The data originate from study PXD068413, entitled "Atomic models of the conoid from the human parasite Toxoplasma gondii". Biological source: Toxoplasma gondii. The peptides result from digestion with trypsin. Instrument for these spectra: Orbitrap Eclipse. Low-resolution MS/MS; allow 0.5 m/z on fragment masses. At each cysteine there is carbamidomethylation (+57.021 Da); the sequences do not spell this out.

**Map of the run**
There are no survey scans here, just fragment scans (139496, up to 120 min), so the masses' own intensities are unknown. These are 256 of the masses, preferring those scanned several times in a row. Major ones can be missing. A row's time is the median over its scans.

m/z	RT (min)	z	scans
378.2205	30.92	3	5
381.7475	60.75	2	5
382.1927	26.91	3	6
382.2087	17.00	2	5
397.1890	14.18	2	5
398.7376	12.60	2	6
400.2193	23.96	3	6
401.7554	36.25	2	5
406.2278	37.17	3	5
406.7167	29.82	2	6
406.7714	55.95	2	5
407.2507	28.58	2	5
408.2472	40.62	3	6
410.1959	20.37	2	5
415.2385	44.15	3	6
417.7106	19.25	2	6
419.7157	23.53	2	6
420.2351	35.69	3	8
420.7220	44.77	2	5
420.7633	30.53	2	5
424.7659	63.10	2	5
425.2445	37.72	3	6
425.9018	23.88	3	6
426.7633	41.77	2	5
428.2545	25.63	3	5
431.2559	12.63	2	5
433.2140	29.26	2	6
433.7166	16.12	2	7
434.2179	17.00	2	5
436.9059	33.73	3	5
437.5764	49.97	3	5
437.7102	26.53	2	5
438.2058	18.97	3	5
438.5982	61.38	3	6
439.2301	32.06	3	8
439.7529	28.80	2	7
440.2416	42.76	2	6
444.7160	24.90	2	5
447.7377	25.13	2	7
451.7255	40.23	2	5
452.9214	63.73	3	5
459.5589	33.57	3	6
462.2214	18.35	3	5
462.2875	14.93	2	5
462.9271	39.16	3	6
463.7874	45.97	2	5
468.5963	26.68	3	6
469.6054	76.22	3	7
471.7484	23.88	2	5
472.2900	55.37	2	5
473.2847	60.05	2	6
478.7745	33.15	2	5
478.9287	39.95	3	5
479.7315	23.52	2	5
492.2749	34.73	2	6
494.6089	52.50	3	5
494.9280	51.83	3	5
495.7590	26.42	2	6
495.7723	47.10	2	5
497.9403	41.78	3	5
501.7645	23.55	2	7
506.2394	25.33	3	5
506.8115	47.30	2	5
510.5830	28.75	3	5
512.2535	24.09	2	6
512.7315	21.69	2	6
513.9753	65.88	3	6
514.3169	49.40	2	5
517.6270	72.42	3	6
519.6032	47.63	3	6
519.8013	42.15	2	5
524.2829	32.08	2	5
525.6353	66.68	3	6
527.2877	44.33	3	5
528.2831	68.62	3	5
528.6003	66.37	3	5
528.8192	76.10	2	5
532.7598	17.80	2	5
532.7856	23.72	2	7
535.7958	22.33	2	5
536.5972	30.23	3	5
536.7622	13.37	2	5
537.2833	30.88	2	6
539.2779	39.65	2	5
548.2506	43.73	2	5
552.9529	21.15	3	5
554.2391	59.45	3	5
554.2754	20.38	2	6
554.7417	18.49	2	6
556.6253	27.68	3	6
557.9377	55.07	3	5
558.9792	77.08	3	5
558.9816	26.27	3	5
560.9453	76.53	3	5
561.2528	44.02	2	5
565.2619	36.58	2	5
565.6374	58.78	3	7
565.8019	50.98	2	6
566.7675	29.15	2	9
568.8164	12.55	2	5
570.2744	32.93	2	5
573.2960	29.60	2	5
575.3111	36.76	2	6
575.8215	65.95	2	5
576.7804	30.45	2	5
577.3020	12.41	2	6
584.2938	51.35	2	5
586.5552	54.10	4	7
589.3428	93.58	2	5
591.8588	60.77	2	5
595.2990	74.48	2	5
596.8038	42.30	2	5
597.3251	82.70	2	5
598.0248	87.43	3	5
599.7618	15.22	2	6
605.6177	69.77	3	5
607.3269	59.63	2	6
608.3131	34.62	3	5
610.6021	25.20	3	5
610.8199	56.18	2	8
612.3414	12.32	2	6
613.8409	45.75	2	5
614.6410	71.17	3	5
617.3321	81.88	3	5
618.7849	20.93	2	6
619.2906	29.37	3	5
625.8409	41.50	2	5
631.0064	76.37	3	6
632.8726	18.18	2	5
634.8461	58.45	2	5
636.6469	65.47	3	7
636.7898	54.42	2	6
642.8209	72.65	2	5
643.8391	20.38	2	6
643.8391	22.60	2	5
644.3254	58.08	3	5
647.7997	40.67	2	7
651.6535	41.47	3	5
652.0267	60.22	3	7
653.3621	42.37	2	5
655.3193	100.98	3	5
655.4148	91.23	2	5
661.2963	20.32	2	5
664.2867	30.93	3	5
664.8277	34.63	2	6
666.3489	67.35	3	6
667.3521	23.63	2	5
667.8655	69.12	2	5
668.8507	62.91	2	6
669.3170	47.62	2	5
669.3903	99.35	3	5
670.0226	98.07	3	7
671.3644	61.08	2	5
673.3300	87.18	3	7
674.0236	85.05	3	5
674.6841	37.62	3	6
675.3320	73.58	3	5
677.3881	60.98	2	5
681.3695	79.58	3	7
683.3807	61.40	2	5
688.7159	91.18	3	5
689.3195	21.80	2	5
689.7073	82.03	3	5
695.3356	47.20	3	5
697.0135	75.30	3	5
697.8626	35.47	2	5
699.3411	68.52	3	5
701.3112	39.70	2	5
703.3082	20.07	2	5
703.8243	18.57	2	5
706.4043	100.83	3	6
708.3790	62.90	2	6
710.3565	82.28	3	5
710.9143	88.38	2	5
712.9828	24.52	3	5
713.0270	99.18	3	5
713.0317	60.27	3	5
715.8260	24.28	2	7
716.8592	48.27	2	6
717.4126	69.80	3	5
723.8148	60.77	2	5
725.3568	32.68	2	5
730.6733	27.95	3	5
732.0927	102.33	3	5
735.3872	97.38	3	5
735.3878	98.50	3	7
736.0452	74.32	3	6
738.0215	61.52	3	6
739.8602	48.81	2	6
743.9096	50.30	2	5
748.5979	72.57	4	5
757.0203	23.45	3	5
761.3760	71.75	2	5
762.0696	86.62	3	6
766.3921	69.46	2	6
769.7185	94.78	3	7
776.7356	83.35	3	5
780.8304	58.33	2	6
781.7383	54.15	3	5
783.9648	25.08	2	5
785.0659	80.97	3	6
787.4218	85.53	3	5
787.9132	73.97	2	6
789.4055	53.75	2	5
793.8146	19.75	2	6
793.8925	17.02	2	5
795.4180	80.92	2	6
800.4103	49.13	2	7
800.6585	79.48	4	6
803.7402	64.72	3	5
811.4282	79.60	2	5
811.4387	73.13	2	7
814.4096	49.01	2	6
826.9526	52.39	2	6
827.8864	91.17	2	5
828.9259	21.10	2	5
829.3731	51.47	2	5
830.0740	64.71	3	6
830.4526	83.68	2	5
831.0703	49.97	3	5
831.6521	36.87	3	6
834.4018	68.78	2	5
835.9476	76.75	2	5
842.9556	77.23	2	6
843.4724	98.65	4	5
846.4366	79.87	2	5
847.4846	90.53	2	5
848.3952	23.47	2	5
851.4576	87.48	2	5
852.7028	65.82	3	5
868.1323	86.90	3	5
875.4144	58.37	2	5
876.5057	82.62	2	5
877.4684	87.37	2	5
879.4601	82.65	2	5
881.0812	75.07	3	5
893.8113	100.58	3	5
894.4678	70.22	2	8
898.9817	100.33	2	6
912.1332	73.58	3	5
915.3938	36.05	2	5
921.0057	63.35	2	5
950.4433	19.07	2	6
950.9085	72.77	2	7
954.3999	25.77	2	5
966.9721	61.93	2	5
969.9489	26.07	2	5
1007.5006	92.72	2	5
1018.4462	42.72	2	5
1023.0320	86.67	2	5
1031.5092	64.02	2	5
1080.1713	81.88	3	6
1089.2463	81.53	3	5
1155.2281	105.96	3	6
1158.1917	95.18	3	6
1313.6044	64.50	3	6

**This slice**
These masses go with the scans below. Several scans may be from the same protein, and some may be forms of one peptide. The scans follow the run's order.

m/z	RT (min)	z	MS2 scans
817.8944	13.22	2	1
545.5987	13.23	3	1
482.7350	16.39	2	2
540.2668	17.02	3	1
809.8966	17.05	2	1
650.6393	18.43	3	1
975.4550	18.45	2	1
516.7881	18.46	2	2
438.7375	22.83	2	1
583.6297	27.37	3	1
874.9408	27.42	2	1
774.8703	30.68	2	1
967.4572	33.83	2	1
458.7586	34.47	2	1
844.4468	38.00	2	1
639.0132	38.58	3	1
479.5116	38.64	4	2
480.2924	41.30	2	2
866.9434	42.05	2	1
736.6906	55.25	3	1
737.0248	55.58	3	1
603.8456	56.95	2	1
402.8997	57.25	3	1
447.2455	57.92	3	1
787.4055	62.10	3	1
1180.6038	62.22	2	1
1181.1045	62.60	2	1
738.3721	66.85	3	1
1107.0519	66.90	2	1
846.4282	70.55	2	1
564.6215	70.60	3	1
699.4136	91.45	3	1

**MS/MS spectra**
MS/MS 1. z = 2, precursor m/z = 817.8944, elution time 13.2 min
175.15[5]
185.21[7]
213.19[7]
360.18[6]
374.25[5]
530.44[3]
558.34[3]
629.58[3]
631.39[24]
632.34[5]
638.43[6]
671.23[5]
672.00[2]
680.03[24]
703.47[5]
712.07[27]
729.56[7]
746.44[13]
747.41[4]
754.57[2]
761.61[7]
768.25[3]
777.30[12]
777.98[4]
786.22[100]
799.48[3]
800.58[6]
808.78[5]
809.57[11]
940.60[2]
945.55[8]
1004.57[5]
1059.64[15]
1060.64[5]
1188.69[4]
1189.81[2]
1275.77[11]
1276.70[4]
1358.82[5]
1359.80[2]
ID: LVM(ox)SENKADGAEQAR
ID confidence: 99%
Source protein: Uncharacterized protein (TGRH88_028020, A0A7J6K6Q1)
Peak identities: 175.15 [y1]; 374.25 [y3]; 631.39 [y6]; 746.44 [y7]; 945.55 [y9]; 1059.64 [y10]; 530.44 [y10++]; 1188.69 [y11]; 1275.77 [y12]; 638.43 [y12++]; 712.07 [y13++]; 761.61 [y14++]; 213.19 [b2]; 360.18 [b3]; 1004.57 [b9]; 799.48 [y8-H2O]; 558.34 [b5-H2O]; 185.21 [a2]; 632.34 [y6 isotope]; 747.41 [y7 isotope]; 1060.64 [y10 isotope]; 1189.81 [y11 isotope]; 1276.70 [y12 isotope]

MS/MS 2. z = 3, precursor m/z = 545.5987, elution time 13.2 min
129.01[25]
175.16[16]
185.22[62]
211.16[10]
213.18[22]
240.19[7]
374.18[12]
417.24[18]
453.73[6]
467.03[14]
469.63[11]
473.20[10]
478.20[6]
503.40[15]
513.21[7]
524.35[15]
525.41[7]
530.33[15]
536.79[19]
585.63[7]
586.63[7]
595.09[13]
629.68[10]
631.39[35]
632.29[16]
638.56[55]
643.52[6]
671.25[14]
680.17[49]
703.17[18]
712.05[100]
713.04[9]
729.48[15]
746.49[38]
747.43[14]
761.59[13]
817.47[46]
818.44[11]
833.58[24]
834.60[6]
Same neutral mass as scan 1, in a different charge state and at about the same time. Shared peaks include that scan's y1, y3, y6, y7, y10++, y12++, y13++ and y14++.
ID: LVM(ox)SENKADGAEQAR
ID confidence: 99%
Source protein: Uncharacterized protein (TGRH88_028020, A0A7J6K6Q1)
Peak identities: 175.16 [y1]; 374.18 [y3]; 503.40 [y4]; 631.39 [y6]; 746.49 [y7]; 817.47 [y8]; 473.20 [y9++]; 530.33 [y10++]; 595.09 [y11++]; 638.56 [y12++]; 712.05 [y13++]; 761.59 [y14++]; 213.18 [b2]; 185.22 [a2]; 632.29 [y6 isotope]; 747.43 [y7 isotope]

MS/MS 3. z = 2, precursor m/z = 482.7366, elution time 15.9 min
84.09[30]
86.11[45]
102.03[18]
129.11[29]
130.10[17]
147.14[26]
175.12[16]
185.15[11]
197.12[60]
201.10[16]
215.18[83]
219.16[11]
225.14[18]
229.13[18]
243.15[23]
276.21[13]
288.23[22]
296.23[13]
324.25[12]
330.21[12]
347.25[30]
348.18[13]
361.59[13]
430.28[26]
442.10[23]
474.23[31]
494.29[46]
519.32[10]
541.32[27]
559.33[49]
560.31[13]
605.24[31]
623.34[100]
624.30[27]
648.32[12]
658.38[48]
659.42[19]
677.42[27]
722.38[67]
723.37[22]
ID: ELVEM(ox)AEK
ID confidence: 98%
Source protein: Uncharacterized protein (TGRH88_028020, A0A7J6K6Q1)
Peak identities: 147.14 [y1]; 276.21 [y2]; 347.25 [y3]; 494.29 [y4]; 623.34 [y5]; 722.38 [y6]; 243.15 [b2]; 129.11 [y1-H2O]; 330.21 [y3-NH3]; 225.14 [b2-H2O]; 324.25 [b3-H2O]; 102.03 [a1]; 215.18 [a2]; 474.23 [precursor-H2O++]; 86.11 [immonium L/I]; 624.30 [y5 isotope]; 723.37 [y6 isotope]

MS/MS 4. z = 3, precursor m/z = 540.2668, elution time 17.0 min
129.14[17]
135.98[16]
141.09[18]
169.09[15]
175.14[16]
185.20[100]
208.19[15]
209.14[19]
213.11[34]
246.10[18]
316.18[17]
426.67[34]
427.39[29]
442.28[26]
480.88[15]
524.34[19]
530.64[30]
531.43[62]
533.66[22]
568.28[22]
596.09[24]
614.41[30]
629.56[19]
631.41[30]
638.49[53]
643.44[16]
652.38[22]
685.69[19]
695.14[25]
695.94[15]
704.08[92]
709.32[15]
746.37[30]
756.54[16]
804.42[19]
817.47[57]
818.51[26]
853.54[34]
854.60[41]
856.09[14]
Compared with scan 1, the neutral mass is about 16.00 Da lighter. Shared peaks include scan 1's b2, y1, y6, y7, y10++ and y12++. Moved by the same mass, divided by the ion's charge: scan 1's y13++ to 704.08.
ID: LVMSENKADGAEQAR
ID confidence: 99%
Source protein: Uncharacterized protein (TGRH88_028020, A0A7J6K6Q1)
Peak identities: 175.14 [y1]; 246.10 [y2]; 631.41 [y6]; 746.37 [y7]; 817.47 [y8]; 530.64 [y10++]; 638.49 [y12++]; 704.08 [y13++]; 213.11 [b2]; 629.56 [y12-H2O++]; 185.20 [a2]; 614.41 [b12-H2O++ or y6-NH3]; 818.51 [y8 isotope]

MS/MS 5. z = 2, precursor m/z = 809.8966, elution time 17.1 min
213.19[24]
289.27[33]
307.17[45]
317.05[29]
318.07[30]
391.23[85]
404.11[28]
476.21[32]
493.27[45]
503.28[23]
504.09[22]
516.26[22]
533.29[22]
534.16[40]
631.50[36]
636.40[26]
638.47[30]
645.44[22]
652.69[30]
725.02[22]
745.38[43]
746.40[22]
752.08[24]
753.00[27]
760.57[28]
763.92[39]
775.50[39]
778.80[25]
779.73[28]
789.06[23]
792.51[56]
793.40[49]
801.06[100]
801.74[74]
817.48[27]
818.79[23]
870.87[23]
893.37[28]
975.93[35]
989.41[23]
The same neutral mass as scan 4, in a different charge state and at about the same time. Recurring here: that scan's b2, y6, y8 and y12++.
ID: LVMSENKADGAEQAR
ID confidence: 99%
Source protein: Uncharacterized protein (TGRH88_028020, A0A7J6K6Q1)
Peak identities: 503.28 [y4]; 631.50 [y6]; 817.48 [y8]; 638.47 [y12++]; 213.19 [b2]; 801.06 [precursor-H2O++]; 801.74 [precursor-NH3++]

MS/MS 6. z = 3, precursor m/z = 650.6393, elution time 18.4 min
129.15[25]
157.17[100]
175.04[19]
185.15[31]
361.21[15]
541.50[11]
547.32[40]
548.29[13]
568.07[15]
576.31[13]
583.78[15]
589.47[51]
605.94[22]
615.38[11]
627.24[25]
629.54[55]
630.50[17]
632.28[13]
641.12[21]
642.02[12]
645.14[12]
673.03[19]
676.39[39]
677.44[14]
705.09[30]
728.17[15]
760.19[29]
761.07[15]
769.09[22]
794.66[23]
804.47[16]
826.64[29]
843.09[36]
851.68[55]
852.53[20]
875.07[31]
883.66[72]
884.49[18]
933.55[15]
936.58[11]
ID: ALNDQKEAM(ox)EKEWGER
ID confidence: 99%
Source protein: Uncharacterized protein (TGRH88_028020, A0A7J6K6Q1)
Peak identities: 175.04 [y1]; 361.21 [y3]; 547.32 [y4]; 676.39 [y5]; 804.47 [y6]; 933.55 [y7]; 576.31 [y9++]; 641.12 [y10++]; 705.09 [y11++]; 769.09 [y12++]; 826.64 [y13++]; 883.66 [y14++]; 589.47 [y14+++]; 627.24 [y15+++]; 185.15 [b2]; 157.17 [a2 or y1-H2O]; 548.29 [y4 isotope]; 677.44 [y5 isotope]

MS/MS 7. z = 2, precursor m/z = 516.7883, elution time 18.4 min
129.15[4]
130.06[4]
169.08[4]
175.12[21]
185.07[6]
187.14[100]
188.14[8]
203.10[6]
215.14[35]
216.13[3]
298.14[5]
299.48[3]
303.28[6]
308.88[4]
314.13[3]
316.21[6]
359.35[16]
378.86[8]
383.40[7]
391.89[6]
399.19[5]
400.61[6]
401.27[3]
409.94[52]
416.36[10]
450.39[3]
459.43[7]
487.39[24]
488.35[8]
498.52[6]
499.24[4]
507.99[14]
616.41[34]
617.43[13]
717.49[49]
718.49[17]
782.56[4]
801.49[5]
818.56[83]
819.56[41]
ID: DVTTEALKR
ID confidence: 99%
Source protein: Uncharacterized protein (TGRH88_028020, A0A7J6K6Q1)
Peak identities: 175.12 [y1]; 303.28 [y2]; 416.36 [y3]; 487.39 [y4]; 616.41 [y5]; 308.88 [y5++]; 717.49 [y6]; 359.35 [y6++]; 818.56 [y7]; 409.94 [y7++]; 459.43 [y8++]; 215.14 [b2]; 316.21 [b3]; 801.49 [y7-NH3]; 298.14 [b3-H2O]; 187.14 [a2]; 507.99 [precursor-H2O++]; 488.35 [y4 isotope]; 718.49 [y6 isotope]; 819.56 [y7 isotope]

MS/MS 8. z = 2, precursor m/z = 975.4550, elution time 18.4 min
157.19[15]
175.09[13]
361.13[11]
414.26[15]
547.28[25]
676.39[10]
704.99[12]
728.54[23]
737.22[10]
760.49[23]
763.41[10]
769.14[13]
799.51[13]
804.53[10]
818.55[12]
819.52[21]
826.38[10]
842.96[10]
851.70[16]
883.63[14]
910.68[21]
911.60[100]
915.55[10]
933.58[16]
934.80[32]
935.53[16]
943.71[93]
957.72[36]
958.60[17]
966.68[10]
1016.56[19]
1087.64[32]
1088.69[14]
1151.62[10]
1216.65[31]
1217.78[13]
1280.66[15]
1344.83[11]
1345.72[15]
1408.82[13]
The same neutral mass as scan 6, in a different charge state and at about the same time. Recurring here: that scan's y4, y5, y6, y7, y11++, y12++, y13++ and y14++.
ID: ALNDQKEAM(ox)EKEWGER
ID confidence: 99%
Source protein: Uncharacterized protein (TGRH88_028020, A0A7J6K6Q1)
Peak identities: 175.09 [y1]; 361.13 [y3]; 547.28 [y4]; 676.39 [y5]; 804.53 [y6]; 933.58 [y7]; 1151.62 [y9]; 1280.66 [y10]; 1408.82 [y11]; 704.99 [y11++]; 769.14 [y12++]; 826.38 [y13++]; 883.63 [y14++]; 414.26 [b4]; 799.51 [b7]; 915.55 [y7-H2O]; 157.19 [a2 or y1-H2O]; 966.68 [precursor-H2O++]

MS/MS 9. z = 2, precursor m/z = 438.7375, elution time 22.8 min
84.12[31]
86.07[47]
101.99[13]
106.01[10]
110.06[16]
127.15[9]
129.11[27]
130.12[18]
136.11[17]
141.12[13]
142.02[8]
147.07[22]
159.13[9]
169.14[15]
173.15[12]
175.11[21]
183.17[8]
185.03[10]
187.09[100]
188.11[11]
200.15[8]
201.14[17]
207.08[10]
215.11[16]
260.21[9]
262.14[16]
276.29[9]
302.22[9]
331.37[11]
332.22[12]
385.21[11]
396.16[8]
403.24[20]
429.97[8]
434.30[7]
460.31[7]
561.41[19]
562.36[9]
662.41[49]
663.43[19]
Relative to scan 7, the neutral mass is about 156.10 Da lighter. Recurring here: scan 7's b2. Shifted by that mass: scan 7's y2 to 147.07 (y1 here), y3 to 260.21 (y2 here), y4 to 331.37 (y3 here), y5 to 460.31 (y4 here), y6 to 561.41 (y5 here).
ID: DVTTEALK
ID confidence: 95%
Source protein: Uncharacterized protein (TGRH88_028020, A0A7J6K6Q1)
Peak identities: 147.07 [y1]; 260.21 [y2]; 331.37 [y3]; 460.31 [y4]; 561.41 [y5]; 662.41 [y6]; 215.11 [b2]; 129.11 [y1-H2O]; 187.09 [a2]; 429.97 [precursor-H2O++]; 86.07 [immonium L/I]; 562.36 [y5 isotope]; 663.43 [y6 isotope]

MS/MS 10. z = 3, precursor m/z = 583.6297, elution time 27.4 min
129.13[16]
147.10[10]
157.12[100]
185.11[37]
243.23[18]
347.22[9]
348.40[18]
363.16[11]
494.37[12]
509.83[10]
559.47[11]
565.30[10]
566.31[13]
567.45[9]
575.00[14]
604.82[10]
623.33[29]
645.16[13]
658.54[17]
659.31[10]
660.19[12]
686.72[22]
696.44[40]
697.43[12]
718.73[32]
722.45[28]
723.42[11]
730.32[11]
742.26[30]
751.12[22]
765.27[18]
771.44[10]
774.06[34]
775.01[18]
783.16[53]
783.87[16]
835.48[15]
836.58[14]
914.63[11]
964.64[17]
Against scan 3, the neutral mass is about 784.41 Da heavier. Recurring here: that scan's y1, y3, y4, y5 and y6.
ID: ALETQNKELVEM(ox)AEK
ID confidence: 99%
Source protein: Uncharacterized protein (TGRH88_028020, A0A7J6K6Q1)
Peak identities: 147.10 [y1]; 347.22 [y3]; 494.37 [y4]; 623.33 [y5]; 722.45 [y6]; 835.48 [y7]; 964.64 [y8]; 718.73 [y12++]; 783.16 [y13++]; 185.11 [b2]; 914.63 [b8]; 129.13 [y1-H2O]; 774.06 [y13-H2O++]; 157.12 [a2]; 723.42 [y6 isotope]

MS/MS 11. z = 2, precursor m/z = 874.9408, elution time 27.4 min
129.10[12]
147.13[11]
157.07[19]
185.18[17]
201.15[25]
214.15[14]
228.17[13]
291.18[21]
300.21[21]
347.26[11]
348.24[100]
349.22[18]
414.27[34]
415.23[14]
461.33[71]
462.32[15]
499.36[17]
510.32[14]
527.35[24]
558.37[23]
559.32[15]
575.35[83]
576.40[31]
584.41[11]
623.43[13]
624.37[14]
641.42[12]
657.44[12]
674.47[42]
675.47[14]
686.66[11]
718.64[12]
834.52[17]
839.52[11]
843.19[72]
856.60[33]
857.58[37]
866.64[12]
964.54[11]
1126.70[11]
Same neutral mass as scan 10, in a different charge state and at about the same time. Shared peaks include that scan's b2, y1, y3, y5, y8 and y12++.
ID: ALETQNKELVEM(ox)AEK
ID confidence: 90%
Source protein: Uncharacterized protein (TGRH88_028020, A0A7J6K6Q1)
Peak identities: 147.13 [y1]; 347.26 [y3]; 623.43 [y5]; 964.54 [y8]; 718.64 [y12++]; 839.52 [y14++]; 185.18 [b2]; 657.44 [b6]; 1126.70 [b10]; 129.10 [y1-H2O]; 157.07 [a2]

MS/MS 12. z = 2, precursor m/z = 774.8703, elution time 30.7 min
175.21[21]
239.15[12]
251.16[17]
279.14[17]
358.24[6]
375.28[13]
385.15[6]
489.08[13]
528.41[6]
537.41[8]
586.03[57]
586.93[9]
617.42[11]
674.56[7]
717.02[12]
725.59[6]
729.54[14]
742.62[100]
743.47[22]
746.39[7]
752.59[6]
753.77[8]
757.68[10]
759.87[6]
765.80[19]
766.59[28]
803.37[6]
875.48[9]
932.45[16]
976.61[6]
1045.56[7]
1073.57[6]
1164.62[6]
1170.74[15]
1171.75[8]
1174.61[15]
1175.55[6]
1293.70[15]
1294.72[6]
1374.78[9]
ID: VRECEEEIESLR
ID confidence: 99%
Source protein: Uncharacterized protein (TGRH88_028020, A0A7J6K6Q1)
Peak identities: 175.21 [y1]; 375.28 [y3]; 617.42 [y5]; 746.39 [y6]; 875.48 [y7]; 1164.62 [y9]; 1293.70 [y10]; 725.59 [y11++]; 385.15 [b3]; 674.56 [b5]; 803.37 [b6]; 932.45 [b7]; 1045.56 [b8]; 1174.61 [b9]; 1374.78 [b11]; 358.24 [y3-NH3]; 729.54 [y6-NH3]; 239.15 [b2-NH3]; 528.41 [b4-NH3]; 765.80 [precursor-H2O++]; 1175.55 [b9 isotope]; 1294.72 [y10 isotope]

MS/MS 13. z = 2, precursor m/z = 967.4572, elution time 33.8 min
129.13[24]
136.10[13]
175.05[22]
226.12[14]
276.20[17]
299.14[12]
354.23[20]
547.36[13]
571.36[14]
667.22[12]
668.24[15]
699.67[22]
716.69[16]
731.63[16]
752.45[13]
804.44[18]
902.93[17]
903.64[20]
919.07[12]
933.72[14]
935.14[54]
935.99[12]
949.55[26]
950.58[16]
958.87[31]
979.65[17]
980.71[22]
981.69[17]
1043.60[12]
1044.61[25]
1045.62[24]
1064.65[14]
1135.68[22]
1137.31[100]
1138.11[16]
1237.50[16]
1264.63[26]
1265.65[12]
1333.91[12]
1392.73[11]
Compared with scan 8, this peptide measures about 16.00 Da lighter. Recurring here: scan 8's y1, y4, y6 and y7. Moved by the same mass: that scan's y9 to 1135.68, y10 to 1264.63, y11 to 1392.73.
ID: ALNDQKEAMEKEWGER
ID confidence: 99%
Source protein: Uncharacterized protein (TGRH88_028020, A0A7J6K6Q1)
Peak identities: 175.05 [y1]; 547.36 [y4]; 804.44 [y6]; 933.72 [y7]; 1064.65 [y8]; 1135.68 [y9]; 1264.63 [y10]; 1392.73 [y11]; 299.14 [b3]; 958.87 [precursor-H2O++]; 1265.65 [y10 isotope]

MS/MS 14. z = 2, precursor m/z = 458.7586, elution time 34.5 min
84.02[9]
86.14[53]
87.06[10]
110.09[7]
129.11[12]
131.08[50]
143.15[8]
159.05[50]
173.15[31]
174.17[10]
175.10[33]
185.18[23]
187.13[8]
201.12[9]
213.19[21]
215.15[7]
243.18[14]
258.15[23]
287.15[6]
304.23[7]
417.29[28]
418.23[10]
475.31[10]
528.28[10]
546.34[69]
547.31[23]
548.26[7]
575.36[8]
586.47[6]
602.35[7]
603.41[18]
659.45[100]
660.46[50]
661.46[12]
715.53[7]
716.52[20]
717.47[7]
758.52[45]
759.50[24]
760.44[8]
ID: SAVLELER
ID confidence: 99%
Source protein: Uncharacterized protein (TGRH88_028020, A0A7J6K6Q1)
Peak identities: 175.10 [y1]; 304.23 [y2]; 417.29 [y3]; 546.34 [y4]; 659.45 [y5]; 758.52 [y6]; 159.05 [b2]; 258.15 [b3]; 287.15 [y2-NH3]; 528.28 [y4-H2O]; 131.08 [a2]; 86.14 [immonium L/I]; 418.23 [y3 isotope]; 547.31 [y4 isotope]; 660.46 [y5 isotope]; 759.50 [y6 isotope]

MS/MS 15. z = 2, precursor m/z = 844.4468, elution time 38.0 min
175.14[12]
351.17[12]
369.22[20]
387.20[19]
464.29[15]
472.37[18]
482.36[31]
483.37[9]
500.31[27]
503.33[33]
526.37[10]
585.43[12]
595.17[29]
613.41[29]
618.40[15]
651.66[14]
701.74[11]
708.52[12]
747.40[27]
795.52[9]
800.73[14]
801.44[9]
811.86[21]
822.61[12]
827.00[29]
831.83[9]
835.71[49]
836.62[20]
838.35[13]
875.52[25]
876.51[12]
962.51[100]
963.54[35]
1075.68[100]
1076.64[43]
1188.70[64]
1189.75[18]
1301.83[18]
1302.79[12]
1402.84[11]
ID: SPTTLLLSKEDAQER
ID confidence: 99%
Source protein: Uncharacterized protein (TGRH88_028020, A0A7J6K6Q1)
Peak identities: 175.14 [y1]; 503.33 [y4]; 618.40 [y5]; 747.40 [y6]; 875.52 [y7]; 962.51 [y8]; 1075.68 [y9]; 1188.70 [y10]; 595.17 [y10++]; 1301.83 [y11]; 651.66 [y11++]; 1402.84 [y12]; 387.20 [b4]; 500.31 [b5]; 613.41 [b6]; 369.22 [b4-H2O]; 482.36 [b5-H2O]; 708.52 [b7-H2O]; 795.52 [b8-H2O]; 472.37 [a5]; 585.43 [a6]; 835.71 [precursor-H2O++]; 483.37 [b5-H2O isotope]; 876.51 [y7 isotope]; 963.54 [y8 isotope]; 1076.64 [y9 isotope]; 1189.75 [y10 isotope]; 1302.79 [y11 isotope]

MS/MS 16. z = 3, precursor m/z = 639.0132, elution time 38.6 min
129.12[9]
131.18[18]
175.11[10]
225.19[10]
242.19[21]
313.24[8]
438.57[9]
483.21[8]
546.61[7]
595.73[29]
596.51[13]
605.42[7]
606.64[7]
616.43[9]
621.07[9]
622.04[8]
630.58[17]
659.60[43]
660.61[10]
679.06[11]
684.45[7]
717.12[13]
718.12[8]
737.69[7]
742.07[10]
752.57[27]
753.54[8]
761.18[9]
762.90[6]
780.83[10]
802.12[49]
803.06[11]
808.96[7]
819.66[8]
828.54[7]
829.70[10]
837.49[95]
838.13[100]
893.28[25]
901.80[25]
ID: LQAVADERDVTTEALKR
ID confidence: 99%
Source protein: Uncharacterized protein (TGRH88_028020, A0A7J6K6Q1)
Peak identities: 175.11 [y1]; 616.43 [y5]; 659.60 [y11++]; 717.12 [y12++]; 752.57 [y13++]; 802.12 [y14++]; 837.49 [y15++]; 901.80 [y16++]; 242.19 [b2]; 313.24 [b3]; 483.21 [b5]; 828.54 [y15-H2O++]; 225.19 [b2-NH3]

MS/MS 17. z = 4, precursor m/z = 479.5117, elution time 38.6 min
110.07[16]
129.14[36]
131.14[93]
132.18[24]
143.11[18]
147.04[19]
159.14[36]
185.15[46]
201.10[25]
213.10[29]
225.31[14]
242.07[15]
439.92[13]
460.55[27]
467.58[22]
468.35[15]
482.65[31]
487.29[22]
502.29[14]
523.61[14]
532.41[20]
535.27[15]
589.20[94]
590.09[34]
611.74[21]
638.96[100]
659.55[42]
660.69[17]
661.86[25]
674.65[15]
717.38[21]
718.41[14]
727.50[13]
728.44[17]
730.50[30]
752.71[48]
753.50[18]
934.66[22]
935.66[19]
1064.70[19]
The same neutral mass as scan 16, in a different charge state and at about the same time. Recurring here: scan 16's b2, y11++ and y13++.
ID: LQAVADERDVTTEALKR
ID confidence: 90%
Source protein: Uncharacterized protein (TGRH88_028020, A0A7J6K6Q1)
Peak identities: 487.29 [y4]; 717.38 [y6]; 659.55 [y11++]; 439.92 [y11+++]; 752.71 [y13++]; 502.29 [y13+++]; 535.27 [y14+++]; 242.07 [b2]; 727.50 [b7]

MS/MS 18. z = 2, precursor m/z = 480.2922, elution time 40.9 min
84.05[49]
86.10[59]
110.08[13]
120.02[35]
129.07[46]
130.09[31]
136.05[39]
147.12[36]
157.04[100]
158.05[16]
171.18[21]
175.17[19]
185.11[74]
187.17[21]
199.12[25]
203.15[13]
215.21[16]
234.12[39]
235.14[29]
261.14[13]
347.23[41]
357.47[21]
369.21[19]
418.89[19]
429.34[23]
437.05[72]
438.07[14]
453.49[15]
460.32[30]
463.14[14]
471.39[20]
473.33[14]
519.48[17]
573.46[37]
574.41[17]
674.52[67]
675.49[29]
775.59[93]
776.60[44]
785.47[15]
Compared with scan 15, this peptide measures about 728.31 Da lighter. Shifted by that mass: scan 15's y7 to 147.12 (y1 here), y8 to 234.12 (y2 here), y9 to 347.23 (y3 here), y10 to 460.32 (y4 here), y11 to 573.46 (y5 here).
ID: SPTTLLLSK
ID confidence: 99%
Source protein: Uncharacterized protein (TGRH88_028020, A0A7J6K6Q1)
Peak identities: 147.12 [y1]; 234.12 [y2]; 347.23 [y3]; 460.32 [y4]; 573.46 [y5]; 674.52 [y6]; 775.59 [y7]; 437.05 [y8++]; 185.11 [b2]; 129.07 [y1-H2O]; 369.21 [b4-H2O]; 157.04 [a2]; 785.47 [a8]; 471.39 [precursor-H2O++]; 86.10 [immonium L/I]; 574.41 [y5 isotope]; 675.49 [y6 isotope]; 776.60 [y7 isotope]

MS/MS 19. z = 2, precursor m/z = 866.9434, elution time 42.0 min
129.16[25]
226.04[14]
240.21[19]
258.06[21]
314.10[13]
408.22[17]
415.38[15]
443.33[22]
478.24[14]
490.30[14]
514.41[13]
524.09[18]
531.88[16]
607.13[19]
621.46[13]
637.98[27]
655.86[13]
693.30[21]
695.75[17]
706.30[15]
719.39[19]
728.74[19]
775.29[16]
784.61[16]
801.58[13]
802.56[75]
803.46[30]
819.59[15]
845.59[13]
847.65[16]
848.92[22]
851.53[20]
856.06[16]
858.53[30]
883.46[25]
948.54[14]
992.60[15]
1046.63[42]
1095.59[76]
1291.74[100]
Relative to scan 10, this peptide measures about 16.00 Da lighter. Moved by the same mass: scan 10's y4 to 478.24, y5 to 607.13, y6 to 706.30, y7 to 819.59, y8 to 948.54.
ID: ALETQNKELVEMAEK
ID confidence: 99%
Source protein: Uncharacterized protein (TGRH88_028020, A0A7J6K6Q1)
Peak identities: 478.24 [y4]; 607.13 [y5]; 706.30 [y6]; 819.59 [y7]; 948.54 [y8]; 314.10 [b3]; 415.38 [b4]; 514.41 [b9++]; 129.16 [y1-H2O]; 258.06 [y2-H2O]

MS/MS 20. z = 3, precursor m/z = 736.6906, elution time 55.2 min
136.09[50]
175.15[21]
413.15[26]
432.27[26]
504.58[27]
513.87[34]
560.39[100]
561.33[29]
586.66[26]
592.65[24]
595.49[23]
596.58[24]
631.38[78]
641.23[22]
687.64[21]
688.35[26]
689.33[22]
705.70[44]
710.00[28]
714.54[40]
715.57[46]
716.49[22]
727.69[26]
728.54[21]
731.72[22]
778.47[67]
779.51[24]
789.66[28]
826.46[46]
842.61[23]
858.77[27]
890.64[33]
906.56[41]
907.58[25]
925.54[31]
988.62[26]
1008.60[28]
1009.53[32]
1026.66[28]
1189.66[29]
ID: CTELHGQVTYLQM(ox)AGAGLSR
ID confidence: 99%
Source protein: Uncharacterized protein (TGRH88_028020, A0A7J6K6Q1)
Peak identities: 175.15 [y1]; 432.27 [y4]; 560.39 [y6]; 631.38 [y7]; 778.47 [y8]; 906.56 [y9]; 641.23 [b5]; 826.46 [b7]; 925.54 [b8]; 1026.66 [b9]; 513.87 [b9++]; 1189.66 [b10]; 595.49 [b10++]; 789.66 [b13++]; 1009.53 [b9-NH3]; 1008.60 [b9-H2O or b19-H2O++]; 136.09 [immonium Y]; 561.33 [y6 isotope]; 779.51 [y8 isotope]; 907.58 [y9 isotope]

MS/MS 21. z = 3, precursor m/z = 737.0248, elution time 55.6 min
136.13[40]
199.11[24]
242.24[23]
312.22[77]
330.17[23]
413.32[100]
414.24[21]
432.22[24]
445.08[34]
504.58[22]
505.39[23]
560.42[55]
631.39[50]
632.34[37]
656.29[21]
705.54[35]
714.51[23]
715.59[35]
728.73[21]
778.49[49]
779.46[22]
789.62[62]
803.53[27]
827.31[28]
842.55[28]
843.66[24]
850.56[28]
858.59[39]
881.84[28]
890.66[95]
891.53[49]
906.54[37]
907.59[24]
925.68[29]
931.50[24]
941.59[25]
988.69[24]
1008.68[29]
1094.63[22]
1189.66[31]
ID: CTELHGQVTYLQM(ox)AGAGLSR selected as M+1
ID confidence: 90%
Source protein: Uncharacterized protein (TGRH88_028020, A0A7J6K6Q1)
Peak identities: 432.22 [y4]; 560.42 [y6]; 631.39 [y7]; 778.49 [y8]; 906.54 [y9]; 1189.66 [b10]; 789.62 [b13++]; 1008.68 [b19-H2O++ or b9-H2O]; 136.13 [immonium Y]; 779.46 [y8 isotope]; 907.59 [y9 isotope]

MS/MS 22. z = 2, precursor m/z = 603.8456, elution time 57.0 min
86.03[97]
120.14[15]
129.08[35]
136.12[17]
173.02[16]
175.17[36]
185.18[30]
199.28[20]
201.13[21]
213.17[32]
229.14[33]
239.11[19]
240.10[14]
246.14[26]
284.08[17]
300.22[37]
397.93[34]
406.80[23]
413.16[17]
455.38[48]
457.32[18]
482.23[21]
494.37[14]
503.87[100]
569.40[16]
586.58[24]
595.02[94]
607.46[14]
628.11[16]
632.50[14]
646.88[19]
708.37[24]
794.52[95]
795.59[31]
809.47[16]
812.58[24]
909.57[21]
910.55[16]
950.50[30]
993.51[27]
ID: LDALPQSPLPR
ID confidence: 99%
Source protein: Uncharacterized protein (TGRH88_028020, A0A7J6K6Q1)
Peak identities: 175.17 [y1]; 482.23 [y4]; 569.40 [y5]; 794.52 [y7]; 397.93 [y7++]; 229.14 [b2]; 300.22 [b3]; 413.16 [b4]; 708.37 [b7-NH3]; 201.13 [a2]; 595.02 [precursor-H2O++]; 795.59 [y7 isotope]

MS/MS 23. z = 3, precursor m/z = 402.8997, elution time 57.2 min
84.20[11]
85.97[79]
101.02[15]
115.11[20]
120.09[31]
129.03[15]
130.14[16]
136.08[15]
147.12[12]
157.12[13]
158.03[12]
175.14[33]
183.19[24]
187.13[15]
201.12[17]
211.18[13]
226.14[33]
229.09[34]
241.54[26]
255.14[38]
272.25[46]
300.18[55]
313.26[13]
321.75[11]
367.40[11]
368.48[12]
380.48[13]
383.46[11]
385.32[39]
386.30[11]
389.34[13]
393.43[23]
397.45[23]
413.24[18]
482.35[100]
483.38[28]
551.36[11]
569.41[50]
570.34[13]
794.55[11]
Same neutral mass as scan 22, in a different charge state and at about the same time. Recurring here: scan 22's b2, b3, b4, y1, y4, y5 and y7.
ID: LDALPQSPLPR
ID confidence: 99%
Source protein: Uncharacterized protein (TGRH88_028020, A0A7J6K6Q1)
Peak identities: 175.14 [y1]; 272.25 [y2]; 385.32 [y3]; 482.35 [y4]; 569.41 [y5]; 794.55 [y7]; 229.09 [b2]; 300.18 [b3]; 413.24 [b4]; 157.12 [y1-H2O]; 551.36 [y5-H2O]; 211.18 [b2-H2O]; 201.12 [a2]; 386.30 [y3 isotope]; 483.38 [y4 isotope]; 570.34 [y5 isotope]

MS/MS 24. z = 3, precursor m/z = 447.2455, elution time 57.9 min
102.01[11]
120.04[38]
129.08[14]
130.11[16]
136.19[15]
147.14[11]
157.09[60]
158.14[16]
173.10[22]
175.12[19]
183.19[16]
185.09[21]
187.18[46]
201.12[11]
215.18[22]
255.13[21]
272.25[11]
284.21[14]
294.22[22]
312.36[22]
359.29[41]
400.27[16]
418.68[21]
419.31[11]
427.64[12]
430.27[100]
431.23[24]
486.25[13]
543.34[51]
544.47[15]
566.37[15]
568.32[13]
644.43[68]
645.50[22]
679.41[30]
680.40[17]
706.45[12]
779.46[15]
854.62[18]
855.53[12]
ID: ALDGEPLTLASPR
ID confidence: 99%
Source protein: Uncharacterized protein (TGRH88_028020, A0A7J6K6Q1)
Peak identities: 175.12 [y1]; 359.29 [y3]; 430.27 [y4]; 543.34 [y5]; 644.43 [y6]; 854.62 [y8]; 427.64 [y8++]; 185.09 [b2]; 486.25 [b5]; 255.13 [y2-NH3]; 779.46 [b8-H2O]; 157.09 [y1-H2O or a2]; 431.23 [y4 isotope]; 544.47 [y5 isotope]; 645.50 [y6 isotope]; 855.53 [y8 isotope]

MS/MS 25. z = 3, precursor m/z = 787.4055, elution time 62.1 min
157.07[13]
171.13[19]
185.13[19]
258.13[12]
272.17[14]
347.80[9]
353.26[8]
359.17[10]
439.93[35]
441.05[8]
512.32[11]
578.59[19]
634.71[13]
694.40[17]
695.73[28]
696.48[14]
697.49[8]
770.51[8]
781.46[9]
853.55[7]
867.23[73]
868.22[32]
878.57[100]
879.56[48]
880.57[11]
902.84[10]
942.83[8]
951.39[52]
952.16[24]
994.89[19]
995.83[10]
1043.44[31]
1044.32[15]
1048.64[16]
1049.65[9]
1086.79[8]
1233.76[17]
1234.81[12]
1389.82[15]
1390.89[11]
ID: TSSPSPAPFVGVGQGLPSPTHSPR
ID confidence: 99%
Source protein: Uncharacterized protein (TGRH88_028020, A0A7J6K6Q1)
Peak identities: 272.17 [y2]; 359.17 [y3]; 694.40 [y6]; 347.80 [y6++]; 781.46 [y7]; 878.57 [y8]; 439.93 [y8++]; 1048.64 [y10]; 1233.76 [y12]; 1389.82 [y14]; 695.73 [y14++]; 867.23 [y17++]; 578.59 [y17+++]; 902.84 [y18++]; 951.39 [y19++]; 634.71 [y19+++]; 994.89 [y20++]; 1043.44 [y21++]; 1086.79 [y22++]; 171.13 [b2-H2O]; 258.13 [b3-H2O]; 879.56 [y8 isotope]; 1049.65 [y10 isotope]; 1234.81 [y12 isotope]; 1390.89 [y14 isotope]

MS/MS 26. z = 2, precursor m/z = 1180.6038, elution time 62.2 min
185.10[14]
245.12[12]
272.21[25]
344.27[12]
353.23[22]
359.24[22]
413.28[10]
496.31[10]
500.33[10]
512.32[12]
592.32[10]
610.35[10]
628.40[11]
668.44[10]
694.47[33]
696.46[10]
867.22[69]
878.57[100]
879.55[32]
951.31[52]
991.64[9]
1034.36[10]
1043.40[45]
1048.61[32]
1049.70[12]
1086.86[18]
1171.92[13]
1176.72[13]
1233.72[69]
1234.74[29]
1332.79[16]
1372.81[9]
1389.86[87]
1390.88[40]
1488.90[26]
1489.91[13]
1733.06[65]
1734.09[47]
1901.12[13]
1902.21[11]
Same neutral mass as scan 25, at another charge and at about the same time. The peaks in common include scan 25's y8, y10, y12, y14, y17++, y19++, y21++ and y22++.
ID: TSSPSPAPFVGVGQGLPSPTHSPR
ID confidence: 99%
Source protein: Uncharacterized protein (TGRH88_028020, A0A7J6K6Q1)
Peak identities: 272.21 [y2]; 359.24 [y3]; 496.31 [y4]; 694.47 [y6]; 878.57 [y8]; 991.64 [y9]; 1048.61 [y10]; 1176.72 [y11]; 1233.72 [y12]; 1332.79 [y13]; 1389.86 [y14]; 1488.90 [y15]; 1733.06 [y17]; 867.22 [y17++]; 1901.12 [y19]; 951.31 [y19++]; 1043.40 [y21++]; 1086.86 [y22++]; 628.40 [b7]; 1372.81 [y14-NH3]; 1034.36 [y21-H2O++]; 610.35 [b7-H2O]; 1171.92 [precursor-H2O++]; 879.55 [y8 isotope]; 1049.70 [y10 isotope]; 1234.74 [y12 isotope]; 1390.88 [y14 isotope]; 1489.91 [y15 isotope]; 1734.09 [y17 isotope]; 1902.21 [y19 isotope]

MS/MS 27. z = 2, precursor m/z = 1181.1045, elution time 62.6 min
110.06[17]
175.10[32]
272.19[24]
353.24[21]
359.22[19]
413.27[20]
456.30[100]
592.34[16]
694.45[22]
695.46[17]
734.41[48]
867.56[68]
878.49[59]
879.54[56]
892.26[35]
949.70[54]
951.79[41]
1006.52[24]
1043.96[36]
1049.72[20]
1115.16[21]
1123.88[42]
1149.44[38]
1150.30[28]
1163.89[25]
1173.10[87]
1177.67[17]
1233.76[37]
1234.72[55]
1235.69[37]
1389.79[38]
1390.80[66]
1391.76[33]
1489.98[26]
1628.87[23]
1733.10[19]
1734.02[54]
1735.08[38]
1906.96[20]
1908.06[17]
ID: TSSPSPAPFVGVGQGLPSPTHSPR selected as M+1
ID confidence: 85%
Lower-ranked matches: TSSPSPAPFVGVGQ(deam)GLPSPTHSPR (5%)
Source protein: Uncharacterized protein (TGRH88_028020, A0A7J6K6Q1)
Peak identities for the leading candidate: 175.10 [y1]; 272.19 [y2]; 359.22 [y3]; 694.45 [y6]; 878.49 [y8]; 1233.76 [y12]; 1389.79 [y14]; 1733.10 [y17]; 110.06 [immonium H]

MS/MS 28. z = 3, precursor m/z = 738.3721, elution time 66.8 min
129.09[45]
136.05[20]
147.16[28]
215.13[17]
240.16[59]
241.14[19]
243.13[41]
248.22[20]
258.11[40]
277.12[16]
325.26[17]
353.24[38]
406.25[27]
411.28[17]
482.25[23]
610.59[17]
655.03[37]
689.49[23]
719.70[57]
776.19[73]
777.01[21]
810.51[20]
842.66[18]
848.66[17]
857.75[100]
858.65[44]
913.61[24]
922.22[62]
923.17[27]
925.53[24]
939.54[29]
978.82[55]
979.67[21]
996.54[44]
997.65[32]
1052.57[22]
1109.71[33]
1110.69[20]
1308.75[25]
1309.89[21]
ID: EQLEYLEAQLAEQKEYTK
ID confidence: 99%
Source protein: Uncharacterized protein (TGRH88_028020, A0A7J6K6Q1)
Peak identities: 147.16 [y1]; 248.22 [y2]; 411.28 [y3]; 925.53 [y7]; 996.54 [y8]; 1109.71 [y9]; 1308.75 [y11]; 655.03 [y11++]; 719.70 [y12++]; 776.19 [y13++]; 857.75 [y14++]; 922.22 [y15++]; 978.82 [y16++]; 258.11 [b2]; 129.09 [y1-H2O]; 610.59 [y10-H2O++]; 848.66 [y14-H2O++]; 240.16 [b2-H2O]; 353.24 [b3-H2O]; 482.25 [b4-H2O]; 136.05 [immonium Y]; 997.65 [y8 isotope]; 1110.69 [y9 isotope]; 1309.89 [y11 isotope]

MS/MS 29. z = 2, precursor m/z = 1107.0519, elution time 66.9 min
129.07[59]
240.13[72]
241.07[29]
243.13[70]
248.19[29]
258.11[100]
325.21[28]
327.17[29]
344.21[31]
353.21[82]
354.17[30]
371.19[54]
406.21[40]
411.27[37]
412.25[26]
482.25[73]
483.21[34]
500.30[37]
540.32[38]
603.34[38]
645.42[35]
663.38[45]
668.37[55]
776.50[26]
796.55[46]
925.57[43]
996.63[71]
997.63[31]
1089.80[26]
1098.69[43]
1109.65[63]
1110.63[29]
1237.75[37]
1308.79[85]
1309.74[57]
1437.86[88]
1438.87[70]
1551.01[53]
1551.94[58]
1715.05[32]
Same neutral mass as scan 28, in a different charge state and at about the same time. Recurring here: that scan's b2, y2, y3, y7, y8, y9 and y11.
ID: EQLEYLEAQLAEQKEYTK
ID confidence: 99%
Source protein: Uncharacterized protein (TGRH88_028020, A0A7J6K6Q1)
Peak identities: 248.19 [y2]; 411.27 [y3]; 540.32 [y4]; 668.37 [y5]; 796.55 [y6]; 925.57 [y7]; 996.63 [y8]; 1109.65 [y9]; 1237.75 [y10]; 1308.79 [y11]; 1437.86 [y12]; 1551.01 [y13]; 258.11 [b2]; 371.19 [b3]; 500.30 [b4]; 663.38 [b5]; 776.50 [b6]; 129.07 [y1-H2O]; 240.13 [b2-H2O]; 353.21 [b3-H2O]; 482.25 [b4-H2O]; 645.42 [b5-H2O]; 997.63 [y8 isotope]; 1110.63 [y9 isotope]; 1309.74 [y11 isotope]; 1438.87 [y12 isotope]; 1551.94 [y13 isotope]

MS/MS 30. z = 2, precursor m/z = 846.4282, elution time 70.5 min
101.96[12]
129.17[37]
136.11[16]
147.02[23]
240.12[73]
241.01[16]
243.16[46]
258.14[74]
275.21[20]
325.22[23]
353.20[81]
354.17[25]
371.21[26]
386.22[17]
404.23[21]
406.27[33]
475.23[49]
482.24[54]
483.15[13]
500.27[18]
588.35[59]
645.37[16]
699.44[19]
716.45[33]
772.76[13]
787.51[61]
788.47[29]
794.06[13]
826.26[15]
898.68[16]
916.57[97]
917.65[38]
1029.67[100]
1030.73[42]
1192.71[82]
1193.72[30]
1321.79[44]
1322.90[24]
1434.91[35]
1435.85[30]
Relative to scan 29, the neutral mass is about 521.25 Da lighter. Shared peaks include scan 29's b2, b3 and b4. Moved by the same mass: scan 29's y5 to 147.02 (y1 here), y6 to 275.21 (y2 here), y7 to 404.23 (y3 here), y8 to 475.23 (y4 here), y9 to 588.35 (y5 here).
ID: EQLEYLEAQLAEQK
ID confidence: 99%
Source protein: Uncharacterized protein (TGRH88_028020, A0A7J6K6Q1)
Peak identities: 147.02 [y1]; 275.21 [y2]; 404.23 [y3]; 475.23 [y4]; 588.35 [y5]; 716.45 [y6]; 787.51 [y7]; 916.57 [y8]; 1029.67 [y9]; 1192.71 [y10]; 1321.79 [y11]; 1434.91 [y12]; 258.14 [b2]; 371.21 [b3]; 500.27 [b4]; 129.17 [y1-H2O]; 386.22 [y3-H2O]; 699.44 [y6-NH3]; 240.12 [b2-H2O]; 353.20 [b3-H2O]; 482.24 [b4-H2O]; 645.37 [b5-H2O]; 136.11 [immonium Y]; 483.15 [b4-H2O isotope]; 788.47 [y7 isotope]; 917.65 [y8 isotope]; 1030.73 [y9 isotope]; 1193.72 [y10 isotope]; 1322.90 [y11 isotope]; 1435.85 [y12 isotope]

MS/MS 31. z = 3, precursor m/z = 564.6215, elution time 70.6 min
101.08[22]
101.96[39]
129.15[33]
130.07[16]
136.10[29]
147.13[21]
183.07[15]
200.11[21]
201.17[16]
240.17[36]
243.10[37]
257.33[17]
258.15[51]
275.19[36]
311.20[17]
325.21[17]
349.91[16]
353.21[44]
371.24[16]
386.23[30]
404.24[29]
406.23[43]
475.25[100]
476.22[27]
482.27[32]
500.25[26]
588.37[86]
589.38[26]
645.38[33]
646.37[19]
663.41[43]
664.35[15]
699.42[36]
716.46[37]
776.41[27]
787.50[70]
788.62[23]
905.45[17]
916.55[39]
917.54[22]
The same neutral mass as scan 30, at another charge and at about the same time. The peaks in common include that scan's y1, y2, y3, y4, y5, y6, y7 and y8.
ID: EQLEYLEAQLAEQK
ID confidence: 99%
Source protein: Uncharacterized protein (TGRH88_028020, A0A7J6K6Q1)
Peak identities: 147.13 [y1]; 275.19 [y2]; 404.24 [y3]; 475.25 [y4]; 588.37 [y5]; 716.46 [y6]; 787.50 [y7]; 916.55 [y8]; 258.15 [b2]; 371.24 [b3]; 500.25 [b4]; 663.41 [b5]; 776.41 [b6]; 905.45 [b7]; 129.15 [y1-H2O]; 699.42 [y6-NH3]; 240.17 [b2-H2O]; 353.21 [b3-H2O]; 482.27 [b4-H2O]; 101.96 [a1]; 136.10 [immonium Y]; 476.22 [y4 isotope]; 589.38 [y5 isotope]; 664.35 [b5 isotope]; 788.62 [y7 isotope]; 917.54 [y8 isotope]

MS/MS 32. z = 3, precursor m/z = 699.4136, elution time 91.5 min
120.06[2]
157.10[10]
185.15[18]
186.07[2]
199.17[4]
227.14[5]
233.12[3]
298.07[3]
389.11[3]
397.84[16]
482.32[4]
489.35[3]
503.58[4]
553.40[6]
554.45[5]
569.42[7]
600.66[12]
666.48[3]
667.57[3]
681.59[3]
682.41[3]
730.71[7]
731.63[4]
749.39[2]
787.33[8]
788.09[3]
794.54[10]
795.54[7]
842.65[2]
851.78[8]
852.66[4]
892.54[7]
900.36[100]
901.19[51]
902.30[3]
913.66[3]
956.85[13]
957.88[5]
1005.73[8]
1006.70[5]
Compared with scan 23, the neutral mass is about 889.54 Da heavier. The peaks in common include that scan's y4, y5 and y7.
ID: ALLPELPRLDALPQSPLPR
ID confidence: 99%
Source protein: Uncharacterized protein (TGRH88_028020, A0A7J6K6Q1)
Peak identities: 482.32 [y4]; 569.42 [y5]; 794.54 [y7]; 397.84 [y7++]; 730.71 [y13++]; 787.33 [y14++]; 851.78 [y15++]; 900.36 [y16++]; 600.66 [y16+++]; 956.85 [y17++]; 185.15 [b2]; 298.07 [b3]; 157.10 [a2 or y1-H2O]

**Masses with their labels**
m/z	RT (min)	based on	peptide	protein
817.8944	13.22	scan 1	LVM(ox)SENKADGAEQAR	Uncharacterized protein (A0A7J6K6Q1)
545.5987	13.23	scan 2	LVM(ox)SENKADGAEQAR	Uncharacterized protein (A0A7J6K6Q1)
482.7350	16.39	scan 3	ELVEM(ox)AEK	Uncharacterized protein (A0A7J6K6Q1)
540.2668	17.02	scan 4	LVMSENKADGAEQAR	Uncharacterized protein (A0A7J6K6Q1)
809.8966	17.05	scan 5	LVMSENKADGAEQAR	Uncharacterized protein (A0A7J6K6Q1)
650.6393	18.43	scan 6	ALNDQKEAM(ox)EKEWGER	Uncharacterized protein (A0A7J6K6Q1)
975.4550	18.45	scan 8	ALNDQKEAM(ox)EKEWGER	Uncharacterized protein (A0A7J6K6Q1)
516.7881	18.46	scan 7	DVTTEALKR	Uncharacterized protein (A0A7J6K6Q1)
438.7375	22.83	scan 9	DVTTEALK	Uncharacterized protein (A0A7J6K6Q1)
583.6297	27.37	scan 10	ALETQNKELVEM(ox)AEK	Uncharacterized protein (A0A7J6K6Q1)
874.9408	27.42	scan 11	ALETQNKELVEM(ox)AEK	Uncharacterized protein (A0A7J6K6Q1)
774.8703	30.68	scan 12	VRECEEEIESLR	Uncharacterized protein (A0A7J6K6Q1)
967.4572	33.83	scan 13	ALNDQKEAMEKEWGER	Uncharacterized protein (A0A7J6K6Q1)
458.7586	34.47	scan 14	SAVLELER	Uncharacterized protein (A0A7J6K6Q1)
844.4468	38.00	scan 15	SPTTLLLSKEDAQER	Uncharacterized protein (A0A7J6K6Q1)
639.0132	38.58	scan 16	LQAVADERDVTTEALKR	Uncharacterized protein (A0A7J6K6Q1)
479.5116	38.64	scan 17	LQAVADERDVTTEALKR	Uncharacterized protein (A0A7J6K6Q1)
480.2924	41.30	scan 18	SPTTLLLSK	Uncharacterized protein (A0A7J6K6Q1)
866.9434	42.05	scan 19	ALETQNKELVEMAEK	Uncharacterized protein (A0A7J6K6Q1)
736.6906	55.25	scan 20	CTELHGQVTYLQM(ox)AGAGLSR	Uncharacterized protein (A0A7J6K6Q1)
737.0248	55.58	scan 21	CTELHGQVTYLQM(ox)AGAGLSR selected as M+1	Uncharacterized protein (A0A7J6K6Q1)
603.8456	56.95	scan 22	LDALPQSPLPR	Uncharacterized protein (A0A7J6K6Q1)
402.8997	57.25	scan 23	LDALPQSPLPR	Uncharacterized protein (A0A7J6K6Q1)
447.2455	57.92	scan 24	ALDGEPLTLASPR	Uncharacterized protein (A0A7J6K6Q1)
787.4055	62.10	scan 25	TSSPSPAPFVGVGQGLPSPTHSPR	Uncharacterized protein (A0A7J6K6Q1)
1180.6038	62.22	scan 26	TSSPSPAPFVGVGQGLPSPTHSPR	Uncharacterized protein (A0A7J6K6Q1)
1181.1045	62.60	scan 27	TSSPSPAPFVGVGQGLPSPTHSPR selected as M+1	Uncharacterized protein (A0A7J6K6Q1)
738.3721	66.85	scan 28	EQLEYLEAQLAEQKEYTK	Uncharacterized protein (A0A7J6K6Q1)
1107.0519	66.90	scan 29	EQLEYLEAQLAEQKEYTK	Uncharacterized protein (A0A7J6K6Q1)
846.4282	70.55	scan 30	EQLEYLEAQLAEQK	Uncharacterized protein (A0A7J6K6Q1)
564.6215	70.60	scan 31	EQLEYLEAQLAEQK	Uncharacterized protein (A0A7J6K6Q1)
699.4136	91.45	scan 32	ALLPELPRLDALPQSPLPR	Uncharacterized protein (A0A7J6K6Q1)

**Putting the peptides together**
- Scans 1, 2, 3, 4, 5, 6, 7, 8, 9, 10, 11, 12, 13, 14, 15, 16, 17, 18, 19, 20, 21, 22, 23, 24, 25, 26, 27, 28, 29, 30, 31 and 32: 18 peptides of Uncharacterized protein (TGRH88_028020, A0A7J6K6Q1). These scans cover residues 916-958, 963-975, 980-994, 1008-1093, 1100-1107, 1123-1137 and 1144-1155 of its 2595 residues.